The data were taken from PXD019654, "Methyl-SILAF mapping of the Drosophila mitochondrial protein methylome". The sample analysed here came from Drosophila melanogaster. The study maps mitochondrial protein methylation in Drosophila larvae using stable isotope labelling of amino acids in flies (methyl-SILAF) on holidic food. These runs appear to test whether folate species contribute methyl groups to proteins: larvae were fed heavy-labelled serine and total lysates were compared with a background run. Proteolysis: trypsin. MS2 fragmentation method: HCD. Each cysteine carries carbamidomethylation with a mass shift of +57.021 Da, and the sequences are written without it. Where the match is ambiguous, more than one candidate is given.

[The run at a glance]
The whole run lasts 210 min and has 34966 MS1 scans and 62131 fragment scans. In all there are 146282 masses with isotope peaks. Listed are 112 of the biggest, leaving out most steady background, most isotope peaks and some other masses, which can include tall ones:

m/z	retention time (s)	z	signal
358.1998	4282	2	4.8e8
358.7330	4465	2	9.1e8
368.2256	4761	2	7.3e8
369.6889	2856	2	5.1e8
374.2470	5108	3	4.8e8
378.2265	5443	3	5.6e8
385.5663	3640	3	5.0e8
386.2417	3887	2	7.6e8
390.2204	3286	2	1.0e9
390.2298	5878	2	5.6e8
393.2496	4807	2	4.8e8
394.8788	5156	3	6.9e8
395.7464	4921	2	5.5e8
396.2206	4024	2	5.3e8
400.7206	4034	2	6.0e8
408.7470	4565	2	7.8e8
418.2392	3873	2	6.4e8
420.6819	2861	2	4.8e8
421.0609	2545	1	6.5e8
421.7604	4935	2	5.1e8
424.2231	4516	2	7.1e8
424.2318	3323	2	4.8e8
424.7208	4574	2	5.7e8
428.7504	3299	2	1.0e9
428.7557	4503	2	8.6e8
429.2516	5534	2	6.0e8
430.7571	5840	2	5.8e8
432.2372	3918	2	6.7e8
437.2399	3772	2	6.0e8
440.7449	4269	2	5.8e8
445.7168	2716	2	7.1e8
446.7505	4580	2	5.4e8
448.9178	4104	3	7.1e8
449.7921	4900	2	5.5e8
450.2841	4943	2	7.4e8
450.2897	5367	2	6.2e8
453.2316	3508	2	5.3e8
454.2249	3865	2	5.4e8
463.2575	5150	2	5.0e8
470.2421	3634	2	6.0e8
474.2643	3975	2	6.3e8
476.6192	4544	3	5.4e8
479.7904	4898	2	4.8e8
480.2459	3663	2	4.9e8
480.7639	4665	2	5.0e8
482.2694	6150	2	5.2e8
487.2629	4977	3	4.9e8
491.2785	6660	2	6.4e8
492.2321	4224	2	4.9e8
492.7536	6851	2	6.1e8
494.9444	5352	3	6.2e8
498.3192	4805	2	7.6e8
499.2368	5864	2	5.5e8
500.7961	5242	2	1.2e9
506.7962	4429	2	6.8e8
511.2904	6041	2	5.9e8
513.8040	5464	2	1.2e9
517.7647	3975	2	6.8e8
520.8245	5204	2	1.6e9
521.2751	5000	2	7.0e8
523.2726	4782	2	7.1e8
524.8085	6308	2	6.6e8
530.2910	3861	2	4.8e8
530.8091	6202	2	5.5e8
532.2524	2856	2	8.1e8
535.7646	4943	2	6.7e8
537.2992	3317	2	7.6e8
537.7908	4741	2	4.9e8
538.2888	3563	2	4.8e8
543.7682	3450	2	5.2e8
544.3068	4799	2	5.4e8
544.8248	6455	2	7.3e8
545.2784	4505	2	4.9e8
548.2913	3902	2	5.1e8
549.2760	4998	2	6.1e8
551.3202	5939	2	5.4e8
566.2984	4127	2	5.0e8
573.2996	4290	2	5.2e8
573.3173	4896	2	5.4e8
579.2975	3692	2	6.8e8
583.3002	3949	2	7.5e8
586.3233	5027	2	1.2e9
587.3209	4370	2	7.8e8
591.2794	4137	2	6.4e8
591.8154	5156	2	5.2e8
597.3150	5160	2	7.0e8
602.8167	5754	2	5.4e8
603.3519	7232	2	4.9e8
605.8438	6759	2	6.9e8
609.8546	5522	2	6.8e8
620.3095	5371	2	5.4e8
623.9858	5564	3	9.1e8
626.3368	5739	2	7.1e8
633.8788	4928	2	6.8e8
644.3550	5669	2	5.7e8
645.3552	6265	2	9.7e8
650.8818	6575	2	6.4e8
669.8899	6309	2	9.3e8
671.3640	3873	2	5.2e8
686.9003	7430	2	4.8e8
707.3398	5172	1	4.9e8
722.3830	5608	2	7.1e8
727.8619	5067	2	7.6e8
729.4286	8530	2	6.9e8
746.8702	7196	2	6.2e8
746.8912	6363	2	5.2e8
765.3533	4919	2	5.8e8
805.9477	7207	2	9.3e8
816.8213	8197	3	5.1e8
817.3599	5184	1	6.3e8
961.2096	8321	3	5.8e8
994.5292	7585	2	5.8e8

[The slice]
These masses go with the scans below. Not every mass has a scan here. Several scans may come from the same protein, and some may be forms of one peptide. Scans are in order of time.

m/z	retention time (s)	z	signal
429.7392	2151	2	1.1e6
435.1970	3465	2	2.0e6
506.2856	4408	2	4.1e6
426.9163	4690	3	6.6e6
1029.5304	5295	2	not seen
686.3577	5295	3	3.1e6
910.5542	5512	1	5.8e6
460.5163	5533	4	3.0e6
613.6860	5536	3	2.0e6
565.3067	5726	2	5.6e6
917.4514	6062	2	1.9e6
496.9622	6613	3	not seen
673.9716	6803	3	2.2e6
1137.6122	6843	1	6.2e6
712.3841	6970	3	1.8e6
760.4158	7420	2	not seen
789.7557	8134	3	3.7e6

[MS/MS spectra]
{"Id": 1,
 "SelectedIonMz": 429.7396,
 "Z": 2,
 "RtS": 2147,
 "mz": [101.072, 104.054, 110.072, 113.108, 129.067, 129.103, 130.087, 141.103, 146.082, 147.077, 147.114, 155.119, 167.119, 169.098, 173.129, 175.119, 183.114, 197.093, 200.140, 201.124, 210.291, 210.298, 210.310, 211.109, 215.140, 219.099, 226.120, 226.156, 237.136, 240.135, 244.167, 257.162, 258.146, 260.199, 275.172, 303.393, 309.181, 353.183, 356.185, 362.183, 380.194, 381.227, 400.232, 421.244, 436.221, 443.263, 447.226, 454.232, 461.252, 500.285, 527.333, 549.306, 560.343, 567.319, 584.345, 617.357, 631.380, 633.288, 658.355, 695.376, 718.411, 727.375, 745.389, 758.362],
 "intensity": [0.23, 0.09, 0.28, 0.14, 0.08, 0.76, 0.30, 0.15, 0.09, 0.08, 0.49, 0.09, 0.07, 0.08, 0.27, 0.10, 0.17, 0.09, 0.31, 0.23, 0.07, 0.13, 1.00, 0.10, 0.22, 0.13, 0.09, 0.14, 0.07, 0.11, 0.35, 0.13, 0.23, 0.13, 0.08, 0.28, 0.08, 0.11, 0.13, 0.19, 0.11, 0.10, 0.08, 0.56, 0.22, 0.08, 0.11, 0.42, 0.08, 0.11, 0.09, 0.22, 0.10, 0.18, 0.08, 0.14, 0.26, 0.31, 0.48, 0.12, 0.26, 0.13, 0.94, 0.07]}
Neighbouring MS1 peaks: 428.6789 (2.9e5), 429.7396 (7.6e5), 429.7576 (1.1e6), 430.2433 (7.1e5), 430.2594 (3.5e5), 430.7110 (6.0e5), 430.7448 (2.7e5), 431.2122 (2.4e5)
Ion assignments: 147.114 is y1, 443.263 is y4, 500.285 is y5, 658.355 is y7, 745.389 is y8, 201.124 is b2, 258.146 is b3, 129.103 is y1-H2O, 130.087 is y1-NH3, 200.140 is y2-H2O, 727.375 is y8-H2O, 183.114 is b2-H2O, 240.135 is b3-H2O, 173.129 is a2, 101.072 is immonium Q
Best candidate: ISGTGPQAK (0.99)
Protein: glutathione transferase (GstT3, E1JJS1)

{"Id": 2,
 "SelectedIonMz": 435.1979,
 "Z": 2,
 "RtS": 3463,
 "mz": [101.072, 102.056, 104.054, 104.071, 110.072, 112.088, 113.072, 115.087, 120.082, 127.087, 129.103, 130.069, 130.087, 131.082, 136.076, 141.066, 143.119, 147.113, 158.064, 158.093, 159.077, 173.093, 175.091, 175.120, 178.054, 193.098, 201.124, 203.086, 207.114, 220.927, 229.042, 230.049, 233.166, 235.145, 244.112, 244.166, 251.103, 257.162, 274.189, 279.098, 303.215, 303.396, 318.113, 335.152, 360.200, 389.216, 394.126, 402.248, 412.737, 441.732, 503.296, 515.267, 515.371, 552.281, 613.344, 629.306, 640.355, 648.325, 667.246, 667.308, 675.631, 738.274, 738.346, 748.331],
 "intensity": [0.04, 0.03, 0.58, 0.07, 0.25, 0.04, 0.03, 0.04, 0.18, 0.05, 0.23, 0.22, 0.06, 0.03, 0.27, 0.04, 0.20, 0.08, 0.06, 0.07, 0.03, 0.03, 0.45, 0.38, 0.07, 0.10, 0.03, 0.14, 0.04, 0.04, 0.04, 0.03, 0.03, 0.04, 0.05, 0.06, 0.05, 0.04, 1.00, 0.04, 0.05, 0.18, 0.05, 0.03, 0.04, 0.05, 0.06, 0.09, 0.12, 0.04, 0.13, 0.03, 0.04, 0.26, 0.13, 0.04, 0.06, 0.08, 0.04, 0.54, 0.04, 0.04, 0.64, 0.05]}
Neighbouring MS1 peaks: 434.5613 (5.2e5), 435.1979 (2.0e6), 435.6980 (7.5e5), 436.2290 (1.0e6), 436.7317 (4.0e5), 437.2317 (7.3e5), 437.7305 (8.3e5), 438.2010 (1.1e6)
Ion assignments: 175.120 is y1, 274.189 is y2, 389.216 is y3, 552.281 is y4, 667.308 is y5, 738.346 is y6, 203.086 is b2, 318.113 is b3, 158.093 is y1-NH3, 257.162 is y2-NH3, 175.091 is a2, 251.103 is DY-CO internal, 279.098 is DY internal, 394.126 is DYD internal, 104.054 is immonium M, 112.088 is immonium R-NH3, 136.076 is immonium Y
Best candidate: MADYDVR (0.99)
Protein: glutathione transferase (GstT3, E1JJS1)

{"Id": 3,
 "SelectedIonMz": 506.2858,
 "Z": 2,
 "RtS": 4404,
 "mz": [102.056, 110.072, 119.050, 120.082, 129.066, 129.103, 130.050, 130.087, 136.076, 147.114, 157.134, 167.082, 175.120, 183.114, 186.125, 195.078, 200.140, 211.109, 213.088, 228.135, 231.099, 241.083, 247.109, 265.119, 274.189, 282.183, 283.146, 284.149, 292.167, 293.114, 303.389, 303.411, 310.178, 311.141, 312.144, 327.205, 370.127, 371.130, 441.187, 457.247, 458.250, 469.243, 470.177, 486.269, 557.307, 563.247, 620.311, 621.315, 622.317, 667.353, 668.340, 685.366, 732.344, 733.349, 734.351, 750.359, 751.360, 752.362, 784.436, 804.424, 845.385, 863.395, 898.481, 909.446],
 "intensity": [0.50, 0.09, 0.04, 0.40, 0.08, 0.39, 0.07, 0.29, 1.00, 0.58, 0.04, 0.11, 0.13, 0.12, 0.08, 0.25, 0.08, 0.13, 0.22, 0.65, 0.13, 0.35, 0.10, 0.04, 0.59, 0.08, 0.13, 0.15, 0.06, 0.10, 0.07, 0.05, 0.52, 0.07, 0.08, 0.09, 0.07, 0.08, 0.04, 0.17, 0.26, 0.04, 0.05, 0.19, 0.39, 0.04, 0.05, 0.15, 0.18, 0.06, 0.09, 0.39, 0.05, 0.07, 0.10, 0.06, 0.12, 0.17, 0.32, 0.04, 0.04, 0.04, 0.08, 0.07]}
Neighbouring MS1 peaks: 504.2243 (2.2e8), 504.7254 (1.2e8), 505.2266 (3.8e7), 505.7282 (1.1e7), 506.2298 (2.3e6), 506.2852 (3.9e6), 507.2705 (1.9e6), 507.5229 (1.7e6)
Ion assignments: 175.120 is y1, 274.189 is y2, 486.269 is y4, 557.307 is y5, 685.366 is y6, 784.436 is y7, 898.481 is y8, 228.135 is b2, 327.205 is b3, 469.243 is y4-NH3, 667.353 is y6-H2O, 668.340 is y6-NH3, 211.109 is b2-NH3, 310.178 is b3-NH3, 200.140 is a2
Best candidate: LNVQAPDVR (0.99)
Protein: Cysteine--tRNA ligase (CysRS-m, Q7K3P0)

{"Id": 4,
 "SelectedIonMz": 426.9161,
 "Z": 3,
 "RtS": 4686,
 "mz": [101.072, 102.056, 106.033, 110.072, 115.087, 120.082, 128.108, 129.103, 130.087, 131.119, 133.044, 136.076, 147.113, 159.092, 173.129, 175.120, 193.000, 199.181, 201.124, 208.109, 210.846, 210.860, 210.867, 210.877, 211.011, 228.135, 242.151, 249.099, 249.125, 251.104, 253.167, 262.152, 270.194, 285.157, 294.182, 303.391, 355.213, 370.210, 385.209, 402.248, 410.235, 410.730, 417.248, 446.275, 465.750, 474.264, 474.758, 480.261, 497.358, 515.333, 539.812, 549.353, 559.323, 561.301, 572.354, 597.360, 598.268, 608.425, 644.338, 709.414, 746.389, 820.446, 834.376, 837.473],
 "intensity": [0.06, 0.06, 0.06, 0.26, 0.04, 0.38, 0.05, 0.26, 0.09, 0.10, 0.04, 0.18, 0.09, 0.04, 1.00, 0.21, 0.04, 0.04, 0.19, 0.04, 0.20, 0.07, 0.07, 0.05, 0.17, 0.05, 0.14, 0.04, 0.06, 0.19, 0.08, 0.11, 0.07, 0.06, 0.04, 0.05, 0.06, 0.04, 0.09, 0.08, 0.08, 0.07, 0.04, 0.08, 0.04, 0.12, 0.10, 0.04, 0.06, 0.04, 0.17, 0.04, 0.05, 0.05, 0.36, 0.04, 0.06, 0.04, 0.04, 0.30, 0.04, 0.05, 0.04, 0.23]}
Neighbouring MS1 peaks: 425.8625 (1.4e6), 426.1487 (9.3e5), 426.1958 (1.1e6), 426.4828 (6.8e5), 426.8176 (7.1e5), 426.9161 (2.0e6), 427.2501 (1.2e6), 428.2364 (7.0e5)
Ion assignments: 175.120 is y1, 402.248 is y3, 515.333 is y4, 572.354 is y5, 709.414 is y6, 355.213 is y6++, 837.473 is y7, 539.812 is y9++, 201.124 is b2, 820.446 is y7-NH3, 410.730 is y7-NH3++, 474.758 is y8-NH3++, 173.129 is a2, 228.135 is QV internal, 242.151 is LQ internal, 370.210 is LQQ internal, 101.072 is immonium Q, 110.072 is immonium H
Best candidate: SLLQQHGIQVR (0.99)
Protein: Cysteine--tRNA ligase (CysRS-m, Q7K3P0)

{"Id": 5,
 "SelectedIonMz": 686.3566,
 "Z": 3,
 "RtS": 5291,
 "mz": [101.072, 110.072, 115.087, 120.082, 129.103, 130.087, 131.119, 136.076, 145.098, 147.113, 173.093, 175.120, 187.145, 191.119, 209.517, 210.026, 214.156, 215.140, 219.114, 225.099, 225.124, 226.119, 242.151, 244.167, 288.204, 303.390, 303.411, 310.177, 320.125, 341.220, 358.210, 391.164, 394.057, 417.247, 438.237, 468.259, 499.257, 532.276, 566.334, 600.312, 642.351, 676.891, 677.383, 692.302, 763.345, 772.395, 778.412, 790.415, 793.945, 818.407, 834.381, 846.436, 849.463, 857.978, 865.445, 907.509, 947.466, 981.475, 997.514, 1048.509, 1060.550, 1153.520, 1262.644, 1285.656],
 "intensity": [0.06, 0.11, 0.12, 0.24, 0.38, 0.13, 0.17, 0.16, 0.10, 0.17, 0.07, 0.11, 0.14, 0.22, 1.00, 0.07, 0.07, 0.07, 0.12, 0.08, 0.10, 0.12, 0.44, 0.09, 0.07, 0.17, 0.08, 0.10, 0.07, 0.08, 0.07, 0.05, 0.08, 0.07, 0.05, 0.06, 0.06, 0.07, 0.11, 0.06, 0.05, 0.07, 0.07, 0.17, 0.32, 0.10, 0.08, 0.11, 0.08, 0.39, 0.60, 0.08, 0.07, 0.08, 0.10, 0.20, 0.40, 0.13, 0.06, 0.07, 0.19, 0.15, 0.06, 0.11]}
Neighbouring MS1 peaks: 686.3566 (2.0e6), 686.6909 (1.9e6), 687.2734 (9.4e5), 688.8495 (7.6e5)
Ion assignments: 175.120 is y1, 288.204 is y2, 417.247 is y3, 532.276 is y4, 692.302 is y5, 763.345 is y6, 834.381 is y7, 947.466 is y8, 1060.550 is y9, 1285.656 is y11, 173.093 is b2, 772.395 is b8, 997.514 is b10, 499.257 is b10++, 145.098 is a2, 468.259 is KNPQ internal, 101.072 is immonium Q
Best candidate: ATSGNVKNPQLLAACDELR (0.99)
Protein: Cysteine--tRNA ligase (CysRS-m, Q7K3P0)

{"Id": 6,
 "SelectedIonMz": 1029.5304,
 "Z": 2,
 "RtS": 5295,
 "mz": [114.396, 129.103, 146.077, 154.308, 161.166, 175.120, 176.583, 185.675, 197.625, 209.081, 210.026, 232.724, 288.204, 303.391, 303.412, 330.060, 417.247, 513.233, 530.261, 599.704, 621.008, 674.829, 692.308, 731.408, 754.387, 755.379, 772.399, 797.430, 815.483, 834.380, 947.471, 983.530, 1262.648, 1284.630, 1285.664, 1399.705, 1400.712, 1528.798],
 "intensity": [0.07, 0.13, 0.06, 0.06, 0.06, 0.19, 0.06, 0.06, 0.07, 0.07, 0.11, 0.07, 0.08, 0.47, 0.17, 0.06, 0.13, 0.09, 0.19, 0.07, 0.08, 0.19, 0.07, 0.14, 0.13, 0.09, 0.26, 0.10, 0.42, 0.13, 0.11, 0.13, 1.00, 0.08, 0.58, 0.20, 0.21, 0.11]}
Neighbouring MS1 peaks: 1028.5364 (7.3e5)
Ion assignments: 175.120 is y1, 288.204 is y2, 417.247 is y3, 692.308 is y5, 834.380 is y7, 947.471 is y8, 1285.664 is y11, 1399.705 is y12, 530.261 is b6, 772.399 is b8, 513.233 is b6-NH3, 754.387 is b8-H2O, 755.379 is b8-NH3, 1400.712 is y12 13C
Best candidate: ATSGNVKNPQLLAACDELR picked at isotope +1 (0.99)
Protein: Cysteine--tRNA ligase (CysRS-m, Q7K3P0)

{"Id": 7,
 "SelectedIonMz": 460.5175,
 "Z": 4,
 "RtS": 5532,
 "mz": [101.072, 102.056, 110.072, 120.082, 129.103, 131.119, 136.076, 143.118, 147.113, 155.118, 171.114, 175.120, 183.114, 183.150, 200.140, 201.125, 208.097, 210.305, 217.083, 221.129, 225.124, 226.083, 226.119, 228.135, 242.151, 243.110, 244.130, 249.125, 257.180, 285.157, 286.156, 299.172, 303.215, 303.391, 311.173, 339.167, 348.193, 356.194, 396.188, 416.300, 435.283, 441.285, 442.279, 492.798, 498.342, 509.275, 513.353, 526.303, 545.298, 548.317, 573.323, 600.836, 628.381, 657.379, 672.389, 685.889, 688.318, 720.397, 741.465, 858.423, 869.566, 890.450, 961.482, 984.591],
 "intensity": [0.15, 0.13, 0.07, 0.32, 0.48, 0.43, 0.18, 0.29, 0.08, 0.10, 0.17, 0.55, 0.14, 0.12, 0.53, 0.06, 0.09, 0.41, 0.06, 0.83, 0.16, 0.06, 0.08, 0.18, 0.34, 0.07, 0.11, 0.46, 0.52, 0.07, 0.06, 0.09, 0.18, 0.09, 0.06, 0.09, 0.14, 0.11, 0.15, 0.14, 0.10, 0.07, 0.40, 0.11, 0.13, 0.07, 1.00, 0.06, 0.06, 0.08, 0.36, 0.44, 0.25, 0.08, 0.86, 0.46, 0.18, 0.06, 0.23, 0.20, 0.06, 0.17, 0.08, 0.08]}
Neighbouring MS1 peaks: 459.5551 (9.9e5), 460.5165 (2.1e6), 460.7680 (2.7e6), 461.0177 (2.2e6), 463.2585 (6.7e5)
Ion assignments: 175.120 is y1, 303.215 is y2, 416.300 is y3, 513.353 is y4, 257.180 is y4++, 628.381 is y5, 741.465 is y6, 869.566 is y7, 435.283 is y7++, 984.591 is y8, 492.798 is y8++, 600.836 is y10++, 657.379 is y11++, 685.889 is y12++, 242.151 is b2, 356.194 is b3, 526.303 is b5, 200.140 is y3-NH3++, 548.317 is y9-H2O++, 225.124 is b2-NH3, 339.167 is b3-NH3, 509.275 is b5-NH3, 143.118 is LG-CO internal, 171.114 is LG internal, 183.114 is LS-H2O internal, 201.125 is LS internal, 217.083 is SE internal, 228.135 is NL internal, 243.110 is QN internal, 244.130 is DK internal, 285.157 is NLG internal, 101.072 is immonium Q, 102.056 is immonium E
Best candidate: LQNLGLSEDKLDPIKR (0.99)
Protein: Cysteine--tRNA ligase (CysRS-m, Q7K3P0)
Further peaks fit a co-eluting peptide: TFVMPAVR (2+), giving 249.125 is b2, 348.193 is b3, 442.279 is y4, 573.323 is y5, 672.389 is y6

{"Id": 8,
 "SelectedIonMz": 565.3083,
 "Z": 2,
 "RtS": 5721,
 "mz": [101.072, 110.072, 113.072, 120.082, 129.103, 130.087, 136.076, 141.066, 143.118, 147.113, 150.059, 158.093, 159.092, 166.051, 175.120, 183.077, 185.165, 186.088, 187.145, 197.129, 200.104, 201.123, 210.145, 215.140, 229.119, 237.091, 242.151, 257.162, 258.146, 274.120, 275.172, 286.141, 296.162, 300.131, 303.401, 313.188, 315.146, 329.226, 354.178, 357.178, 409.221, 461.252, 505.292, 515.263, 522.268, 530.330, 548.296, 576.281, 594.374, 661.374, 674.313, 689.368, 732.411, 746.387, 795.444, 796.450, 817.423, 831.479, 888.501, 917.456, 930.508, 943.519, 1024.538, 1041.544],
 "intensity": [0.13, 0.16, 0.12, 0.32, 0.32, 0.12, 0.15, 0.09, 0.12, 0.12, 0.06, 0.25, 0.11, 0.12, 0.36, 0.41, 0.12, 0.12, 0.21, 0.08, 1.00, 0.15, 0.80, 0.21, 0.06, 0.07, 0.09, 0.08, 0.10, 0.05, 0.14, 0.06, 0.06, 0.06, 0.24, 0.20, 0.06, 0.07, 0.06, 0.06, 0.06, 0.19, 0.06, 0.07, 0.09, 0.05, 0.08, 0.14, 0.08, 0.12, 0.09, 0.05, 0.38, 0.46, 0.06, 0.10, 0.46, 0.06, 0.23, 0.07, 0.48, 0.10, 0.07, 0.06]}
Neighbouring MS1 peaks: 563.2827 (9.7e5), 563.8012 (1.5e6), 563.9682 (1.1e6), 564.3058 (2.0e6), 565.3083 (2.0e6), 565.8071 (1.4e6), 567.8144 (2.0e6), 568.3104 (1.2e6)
Ion assignments: 147.113 is y1, 275.172 is y2, 461.252 is y3, 576.281 is y4, 689.368 is y5, 746.387 is y6, 817.423 is y7, 930.508 is y8, 200.104 is b2, 313.188 is b3, 129.103 is y1-H2O, 130.087 is y1-NH3, 257.162 is y2-H2O, 258.146 is y2-NH3, 1041.544 is y9-NH3, 183.077 is b2-NH3, 296.162 is b3-NH3, 242.151 is LAG internal, 286.141 is GLD internal, 357.178 is AGLD internal, 101.072 is immonium Q, 159.092 is immonium W
Best candidate: AQLAGLDWQK (0.99)
Protein: Cysteine--tRNA ligase (CysRS-m, Q7K3P0)

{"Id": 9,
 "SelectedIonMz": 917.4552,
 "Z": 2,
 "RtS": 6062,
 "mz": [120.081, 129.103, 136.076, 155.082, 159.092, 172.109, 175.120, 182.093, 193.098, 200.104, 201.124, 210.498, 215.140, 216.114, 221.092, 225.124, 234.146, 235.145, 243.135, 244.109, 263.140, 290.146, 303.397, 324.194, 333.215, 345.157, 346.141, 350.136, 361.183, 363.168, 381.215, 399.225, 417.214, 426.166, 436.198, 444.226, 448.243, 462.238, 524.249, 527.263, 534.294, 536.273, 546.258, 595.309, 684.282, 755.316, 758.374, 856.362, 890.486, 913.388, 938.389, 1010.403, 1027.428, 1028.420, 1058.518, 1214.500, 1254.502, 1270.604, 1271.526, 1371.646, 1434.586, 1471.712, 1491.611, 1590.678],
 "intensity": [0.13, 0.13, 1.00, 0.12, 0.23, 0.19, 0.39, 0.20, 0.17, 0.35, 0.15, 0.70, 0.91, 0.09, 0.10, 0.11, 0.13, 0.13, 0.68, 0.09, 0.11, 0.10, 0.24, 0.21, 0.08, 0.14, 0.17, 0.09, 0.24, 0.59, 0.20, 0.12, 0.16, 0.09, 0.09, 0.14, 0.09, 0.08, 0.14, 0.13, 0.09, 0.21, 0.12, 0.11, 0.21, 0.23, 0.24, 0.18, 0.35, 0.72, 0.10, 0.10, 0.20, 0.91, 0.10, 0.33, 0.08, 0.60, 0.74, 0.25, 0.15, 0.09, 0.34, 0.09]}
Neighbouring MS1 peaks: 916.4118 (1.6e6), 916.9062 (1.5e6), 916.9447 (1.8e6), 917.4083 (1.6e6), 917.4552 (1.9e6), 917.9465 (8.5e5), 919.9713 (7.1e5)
Ion assignments: 234.146 is y2, 333.215 is y3, 448.243 is y4, 595.309 is y5, 758.374 is y6, 1058.518 is y9, 1270.604 is y11, 1371.646 is y12, 200.104 is b2, 363.168 is b3, 462.238 is b4, 129.103 is y1-H2O, 182.093 is b2-H2O, 345.157 is b3-H2O, 346.141 is b3-NH3, 444.226 is b4-H2O, 546.258 is b5-NH3, 172.109 is a2, 426.166 is YFD internal, 120.081 is immonium F, 136.076 is immonium Y
Best candidate: QAYVTPDNSVYFDVSK picked at isotope +1 (0.90)
Protein: Cysteine--tRNA ligase (CysRS-m, Q7K3P0)

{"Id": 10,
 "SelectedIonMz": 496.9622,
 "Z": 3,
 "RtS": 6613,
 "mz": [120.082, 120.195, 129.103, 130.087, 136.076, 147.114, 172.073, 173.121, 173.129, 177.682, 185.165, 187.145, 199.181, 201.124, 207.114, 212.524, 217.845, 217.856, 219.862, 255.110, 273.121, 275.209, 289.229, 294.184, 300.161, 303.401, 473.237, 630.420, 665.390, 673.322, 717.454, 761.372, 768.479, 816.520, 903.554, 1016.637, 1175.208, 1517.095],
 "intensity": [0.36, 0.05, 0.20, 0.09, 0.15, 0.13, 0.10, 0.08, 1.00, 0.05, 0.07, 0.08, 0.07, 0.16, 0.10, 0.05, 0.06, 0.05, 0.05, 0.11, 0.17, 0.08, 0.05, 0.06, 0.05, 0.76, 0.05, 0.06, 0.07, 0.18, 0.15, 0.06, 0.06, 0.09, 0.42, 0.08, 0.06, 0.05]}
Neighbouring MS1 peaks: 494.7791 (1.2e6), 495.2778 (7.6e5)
Ion assignments: 147.114 is y1, 275.209 is y2, 630.420 is y5, 717.454 is y6, 816.520 is y7, 903.554 is y8, 1016.637 is y9, 201.124 is b2, 473.237 is b5, 129.103 is y1-H2O, 130.087 is y1-NH3, 173.129 is a2, 172.073 is GN internal, 255.110 is GNT-H2O internal, 273.121 is GNT internal
Best candidate: SLGNTISVSELLKK (0.99)
Protein: Cysteine--tRNA ligase (CysRS-m, Q7K3P0)

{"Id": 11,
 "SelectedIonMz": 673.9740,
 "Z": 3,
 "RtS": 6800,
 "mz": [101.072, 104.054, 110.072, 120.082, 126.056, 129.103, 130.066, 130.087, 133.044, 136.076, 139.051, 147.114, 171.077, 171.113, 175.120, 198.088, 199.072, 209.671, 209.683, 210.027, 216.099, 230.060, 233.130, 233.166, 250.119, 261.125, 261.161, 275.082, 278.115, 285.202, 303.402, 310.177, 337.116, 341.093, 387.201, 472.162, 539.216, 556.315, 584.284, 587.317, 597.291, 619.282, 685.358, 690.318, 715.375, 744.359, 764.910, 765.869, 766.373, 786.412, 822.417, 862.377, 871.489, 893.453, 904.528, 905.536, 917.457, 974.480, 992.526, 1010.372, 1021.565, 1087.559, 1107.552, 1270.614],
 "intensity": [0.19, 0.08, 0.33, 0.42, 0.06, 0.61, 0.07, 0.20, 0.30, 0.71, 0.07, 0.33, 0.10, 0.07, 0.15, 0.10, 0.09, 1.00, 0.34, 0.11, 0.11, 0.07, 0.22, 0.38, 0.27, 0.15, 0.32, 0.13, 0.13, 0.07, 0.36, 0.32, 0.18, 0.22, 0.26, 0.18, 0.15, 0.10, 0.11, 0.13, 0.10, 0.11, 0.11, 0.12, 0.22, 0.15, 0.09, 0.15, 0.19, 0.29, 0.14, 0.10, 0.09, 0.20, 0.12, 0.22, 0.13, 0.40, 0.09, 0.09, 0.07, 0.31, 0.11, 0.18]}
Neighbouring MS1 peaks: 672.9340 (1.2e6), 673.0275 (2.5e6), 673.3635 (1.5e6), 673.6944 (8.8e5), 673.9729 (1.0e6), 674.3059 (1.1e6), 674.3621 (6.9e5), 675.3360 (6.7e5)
Ion assignments: 147.114 is y1, 310.177 is y2, 556.315 is y4, 685.358 is y5, 822.417 is y6, 893.453 is y7, 992.526 is y8, 1107.552 is y9, 1270.614 is y10, 765.869 is y12++, 216.099 is b2, 129.103 is y1-H2O, 130.087 is y1-NH3, 198.088 is b2-H2O, 199.072 is b2-NH3, 472.162 is b4-H2O, 1010.372 is b8-H2O, 101.072 is a1, 539.216 is PYYD internal, 110.072 is immonium H, 120.082 is immonium F, 133.044 is immonium C(cam), 136.076 is immonium Y, 766.373 is y12++ 13C
Best candidate: QSCNPYYDVAHEFVYK (0.99)
Protein: glutathione transferase (GstT3, E1JJS1)

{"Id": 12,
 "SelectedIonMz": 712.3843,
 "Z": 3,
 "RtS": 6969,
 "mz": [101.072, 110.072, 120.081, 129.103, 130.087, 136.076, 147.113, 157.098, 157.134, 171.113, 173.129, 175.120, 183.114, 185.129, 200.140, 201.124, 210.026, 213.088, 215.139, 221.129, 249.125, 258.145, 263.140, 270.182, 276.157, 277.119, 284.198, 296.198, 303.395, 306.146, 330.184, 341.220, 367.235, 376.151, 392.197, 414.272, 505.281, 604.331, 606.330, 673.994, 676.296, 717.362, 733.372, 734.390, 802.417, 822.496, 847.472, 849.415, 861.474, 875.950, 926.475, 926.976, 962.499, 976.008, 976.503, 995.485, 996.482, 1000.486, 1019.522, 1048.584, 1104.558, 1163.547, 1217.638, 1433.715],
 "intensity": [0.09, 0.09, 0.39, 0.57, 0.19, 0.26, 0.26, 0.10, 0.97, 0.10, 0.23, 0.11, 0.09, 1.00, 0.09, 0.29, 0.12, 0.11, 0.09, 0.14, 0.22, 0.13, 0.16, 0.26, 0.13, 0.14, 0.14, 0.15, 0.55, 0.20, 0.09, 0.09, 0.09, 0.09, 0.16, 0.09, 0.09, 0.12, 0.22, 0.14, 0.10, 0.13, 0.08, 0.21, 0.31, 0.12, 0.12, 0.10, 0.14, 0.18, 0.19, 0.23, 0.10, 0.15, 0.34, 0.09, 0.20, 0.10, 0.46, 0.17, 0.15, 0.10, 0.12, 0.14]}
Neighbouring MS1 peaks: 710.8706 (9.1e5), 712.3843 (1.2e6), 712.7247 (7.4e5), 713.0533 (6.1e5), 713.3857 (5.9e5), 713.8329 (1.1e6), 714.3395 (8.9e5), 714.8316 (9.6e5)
Ion assignments: 147.113 is y1, 276.157 is y2, 604.331 is y5, 733.372 is y6, 861.474 is y7, 976.503 is y8, 1104.558 is y9, 1217.638 is y10, 1433.715 is y12, 717.362 is y12++, 802.417 is y14++, 875.950 is y15++, 926.475 is y16++, 976.008 is y17++, 185.129 is b2, 284.198 is b3, 129.103 is y1-H2O, 130.087 is y1-NH3, 258.145 is y2-H2O, 367.235 is b4-H2O, 157.134 is a2, 171.113 is GL internal, 173.129 is VT-CO internal, 183.114 is VT-H2O internal, 201.124 is VT internal, 221.129 is TF-CO internal, 249.125 is TF internal, 306.146 is TFG internal, 101.072 is immonium Q, 120.081 is immonium F, 926.976 is y16++ 13C
Best candidate: AIVTFGLSELQDKESLQEK (0.99)
Protein: Cysteine--tRNA ligase (CysRS-m, Q7K3P0)

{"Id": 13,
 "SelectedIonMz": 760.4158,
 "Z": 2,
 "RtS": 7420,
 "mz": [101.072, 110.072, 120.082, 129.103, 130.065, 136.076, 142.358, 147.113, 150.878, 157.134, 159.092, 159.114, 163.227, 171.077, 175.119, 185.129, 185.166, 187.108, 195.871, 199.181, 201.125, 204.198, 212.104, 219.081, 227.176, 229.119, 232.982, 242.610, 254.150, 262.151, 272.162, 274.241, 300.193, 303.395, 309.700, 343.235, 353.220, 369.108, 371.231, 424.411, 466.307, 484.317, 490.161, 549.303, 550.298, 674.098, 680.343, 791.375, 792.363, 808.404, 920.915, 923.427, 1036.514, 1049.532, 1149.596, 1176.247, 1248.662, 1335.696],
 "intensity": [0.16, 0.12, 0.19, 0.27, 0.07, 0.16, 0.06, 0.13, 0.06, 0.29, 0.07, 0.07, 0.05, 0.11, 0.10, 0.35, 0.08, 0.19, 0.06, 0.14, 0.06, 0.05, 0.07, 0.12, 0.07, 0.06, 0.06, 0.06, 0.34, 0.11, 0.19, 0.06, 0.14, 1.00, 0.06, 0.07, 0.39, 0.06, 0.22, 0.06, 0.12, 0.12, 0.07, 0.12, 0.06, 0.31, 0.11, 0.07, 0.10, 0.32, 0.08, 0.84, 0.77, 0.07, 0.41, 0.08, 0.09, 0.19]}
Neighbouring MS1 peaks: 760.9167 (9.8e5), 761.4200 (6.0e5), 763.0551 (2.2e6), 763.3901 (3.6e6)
Ion assignments: 175.119 is y1, 262.151 is y2, 549.303 is y5, 680.343 is y6, 808.404 is y7, 923.427 is y8, 1036.514 is y9, 1149.596 is y10, 1248.662 is y11, 1335.696 is y12, 185.129 is b2, 272.162 is b3, 371.231 is b4, 484.317 is b5, 791.375 is y7-NH3, 254.150 is b3-H2O, 353.220 is b4-H2O, 466.307 is b5-H2O, 157.134 is a2, 343.235 is a4, 159.114 is SV-CO internal, 187.108 is SV internal, 199.181 is LI-CO internal, 201.125 is IS internal, 219.081 is MS internal, 227.176 is LI internal, 229.119 is ID internal, 300.193 is ISV internal, 101.072 is immonium Q
Best candidate: AISVLIDQMSSISR (0.99)
Protein: Cysteine--tRNA ligase (CysRS-m, Q7K3P0)

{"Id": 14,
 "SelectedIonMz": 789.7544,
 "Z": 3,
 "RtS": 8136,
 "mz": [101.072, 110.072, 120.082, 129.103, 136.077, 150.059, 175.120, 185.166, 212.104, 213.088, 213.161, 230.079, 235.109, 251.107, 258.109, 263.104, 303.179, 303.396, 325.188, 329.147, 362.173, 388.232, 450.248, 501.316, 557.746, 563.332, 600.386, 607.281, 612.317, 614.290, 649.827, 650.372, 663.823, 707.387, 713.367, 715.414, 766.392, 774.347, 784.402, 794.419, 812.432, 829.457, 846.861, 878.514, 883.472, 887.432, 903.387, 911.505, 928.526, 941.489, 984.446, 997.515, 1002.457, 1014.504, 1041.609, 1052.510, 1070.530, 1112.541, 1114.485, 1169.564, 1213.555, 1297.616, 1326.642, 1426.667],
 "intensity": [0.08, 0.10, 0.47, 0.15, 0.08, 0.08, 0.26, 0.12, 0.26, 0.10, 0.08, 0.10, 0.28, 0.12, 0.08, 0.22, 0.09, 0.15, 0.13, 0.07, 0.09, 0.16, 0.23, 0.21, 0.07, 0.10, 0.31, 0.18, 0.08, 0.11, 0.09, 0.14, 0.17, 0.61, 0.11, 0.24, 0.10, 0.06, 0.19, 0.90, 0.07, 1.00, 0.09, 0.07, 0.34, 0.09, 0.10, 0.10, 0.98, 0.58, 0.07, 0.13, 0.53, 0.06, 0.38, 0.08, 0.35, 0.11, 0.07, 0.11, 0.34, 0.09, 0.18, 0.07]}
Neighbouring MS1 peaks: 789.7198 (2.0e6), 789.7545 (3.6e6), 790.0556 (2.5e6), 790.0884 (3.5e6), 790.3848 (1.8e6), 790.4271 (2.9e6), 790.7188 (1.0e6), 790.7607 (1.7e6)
Ion assignments: 175.120 is y1, 388.232 is y3, 501.316 is y4, 600.386 is y5, 715.414 is y6, 829.457 is y7, 928.526 is y8, 1041.609 is y9, 774.347 is b7, 887.432 is b8, 1002.457 is b9, 1213.555 is b11, 607.281 is b11++, 1326.642 is b12, 663.823 is b12++, 812.432 is y7-NH3, 911.505 is y8-NH3, 984.446 is b9-H2O, 185.166 is LV-CO internal, 212.104 is PN internal, 213.088 is DP internal, 213.161 is LV internal, 230.079 is ND internal, 235.109 is SF internal, 325.188 is PNL internal, 329.147 is VND internal, 110.072 is immonium H, 120.082 is immonium F
Best candidate: VSFTDHSIDPNLLVNDVINVR (0.99)
Protein: Cysteine--tRNA ligase (CysRS-m, Q7K3P0)
Further peaks fit a co-eluting peptide: DFVLHTAVNDGQEFSGSIFQR (3+), giving 263.104 is b2, 303.179 is y2, 362.173 is b3, 450.248 is y3, 563.332 is y4, 612.317 is b5, 707.387 is y6, 713.367 is b6, 784.402 is b7, 794.419 is y7, 883.472 is b8, 941.489 is y8, 997.515 is b9, 1070.530 is y9, 1112.541 is b10, 1169.564 is b11, 1297.616 is b12, 1426.667 is b13

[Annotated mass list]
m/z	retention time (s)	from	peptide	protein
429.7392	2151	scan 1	ISGTGPQAK	GstT3
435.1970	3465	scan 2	MADYDVR	GstT3
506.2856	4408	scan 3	LNVQAPDVR	CysRS-m
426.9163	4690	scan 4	SLLQQHGIQVR	CysRS-m
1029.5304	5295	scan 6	ATSGNVKNPQLLAACDELR picked at isotope +1	CysRS-m
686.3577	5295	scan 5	ATSGNVKNPQLLAACDELR	CysRS-m
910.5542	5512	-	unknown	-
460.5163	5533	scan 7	LQNLGLSEDKLDPIKR	CysRS-m
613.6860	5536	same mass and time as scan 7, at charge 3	LQNLGLSEDKLDPIKR	CysRS-m
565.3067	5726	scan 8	AQLAGLDWQK	CysRS-m
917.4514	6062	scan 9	QAYVTPDNSVYFDVSK picked at isotope +1	CysRS-m
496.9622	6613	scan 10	SLGNTISVSELLKK	CysRS-m
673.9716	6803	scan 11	QSCNPYYDVAHEFVYK	GstT3
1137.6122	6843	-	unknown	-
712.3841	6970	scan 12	AIVTFGLSELQDKESLQEK	CysRS-m
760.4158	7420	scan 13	AISVLIDQMSSISR	CysRS-m
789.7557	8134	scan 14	VSFTDHSIDPNLLVNDVINVR	CysRS-m

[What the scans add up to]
- Scans 1, 2 and 11: 3 peptides of glutathione transferase (GstT3, E1JJS1). These scans cover residues 222-228 and 243-267 of its 268 residues.
- Scans 3, 4, 5, 6, 7, 8, 9, 10, 12, 13 and 14: 10 peptides of Cysteine--tRNA ligase (CysRS-m, Q7K3P0). These scans cover residues 125-134, 150-158, 180-195, 202-217, 316-329, 414-427, 457-496 and 503-532 of its 558 residues.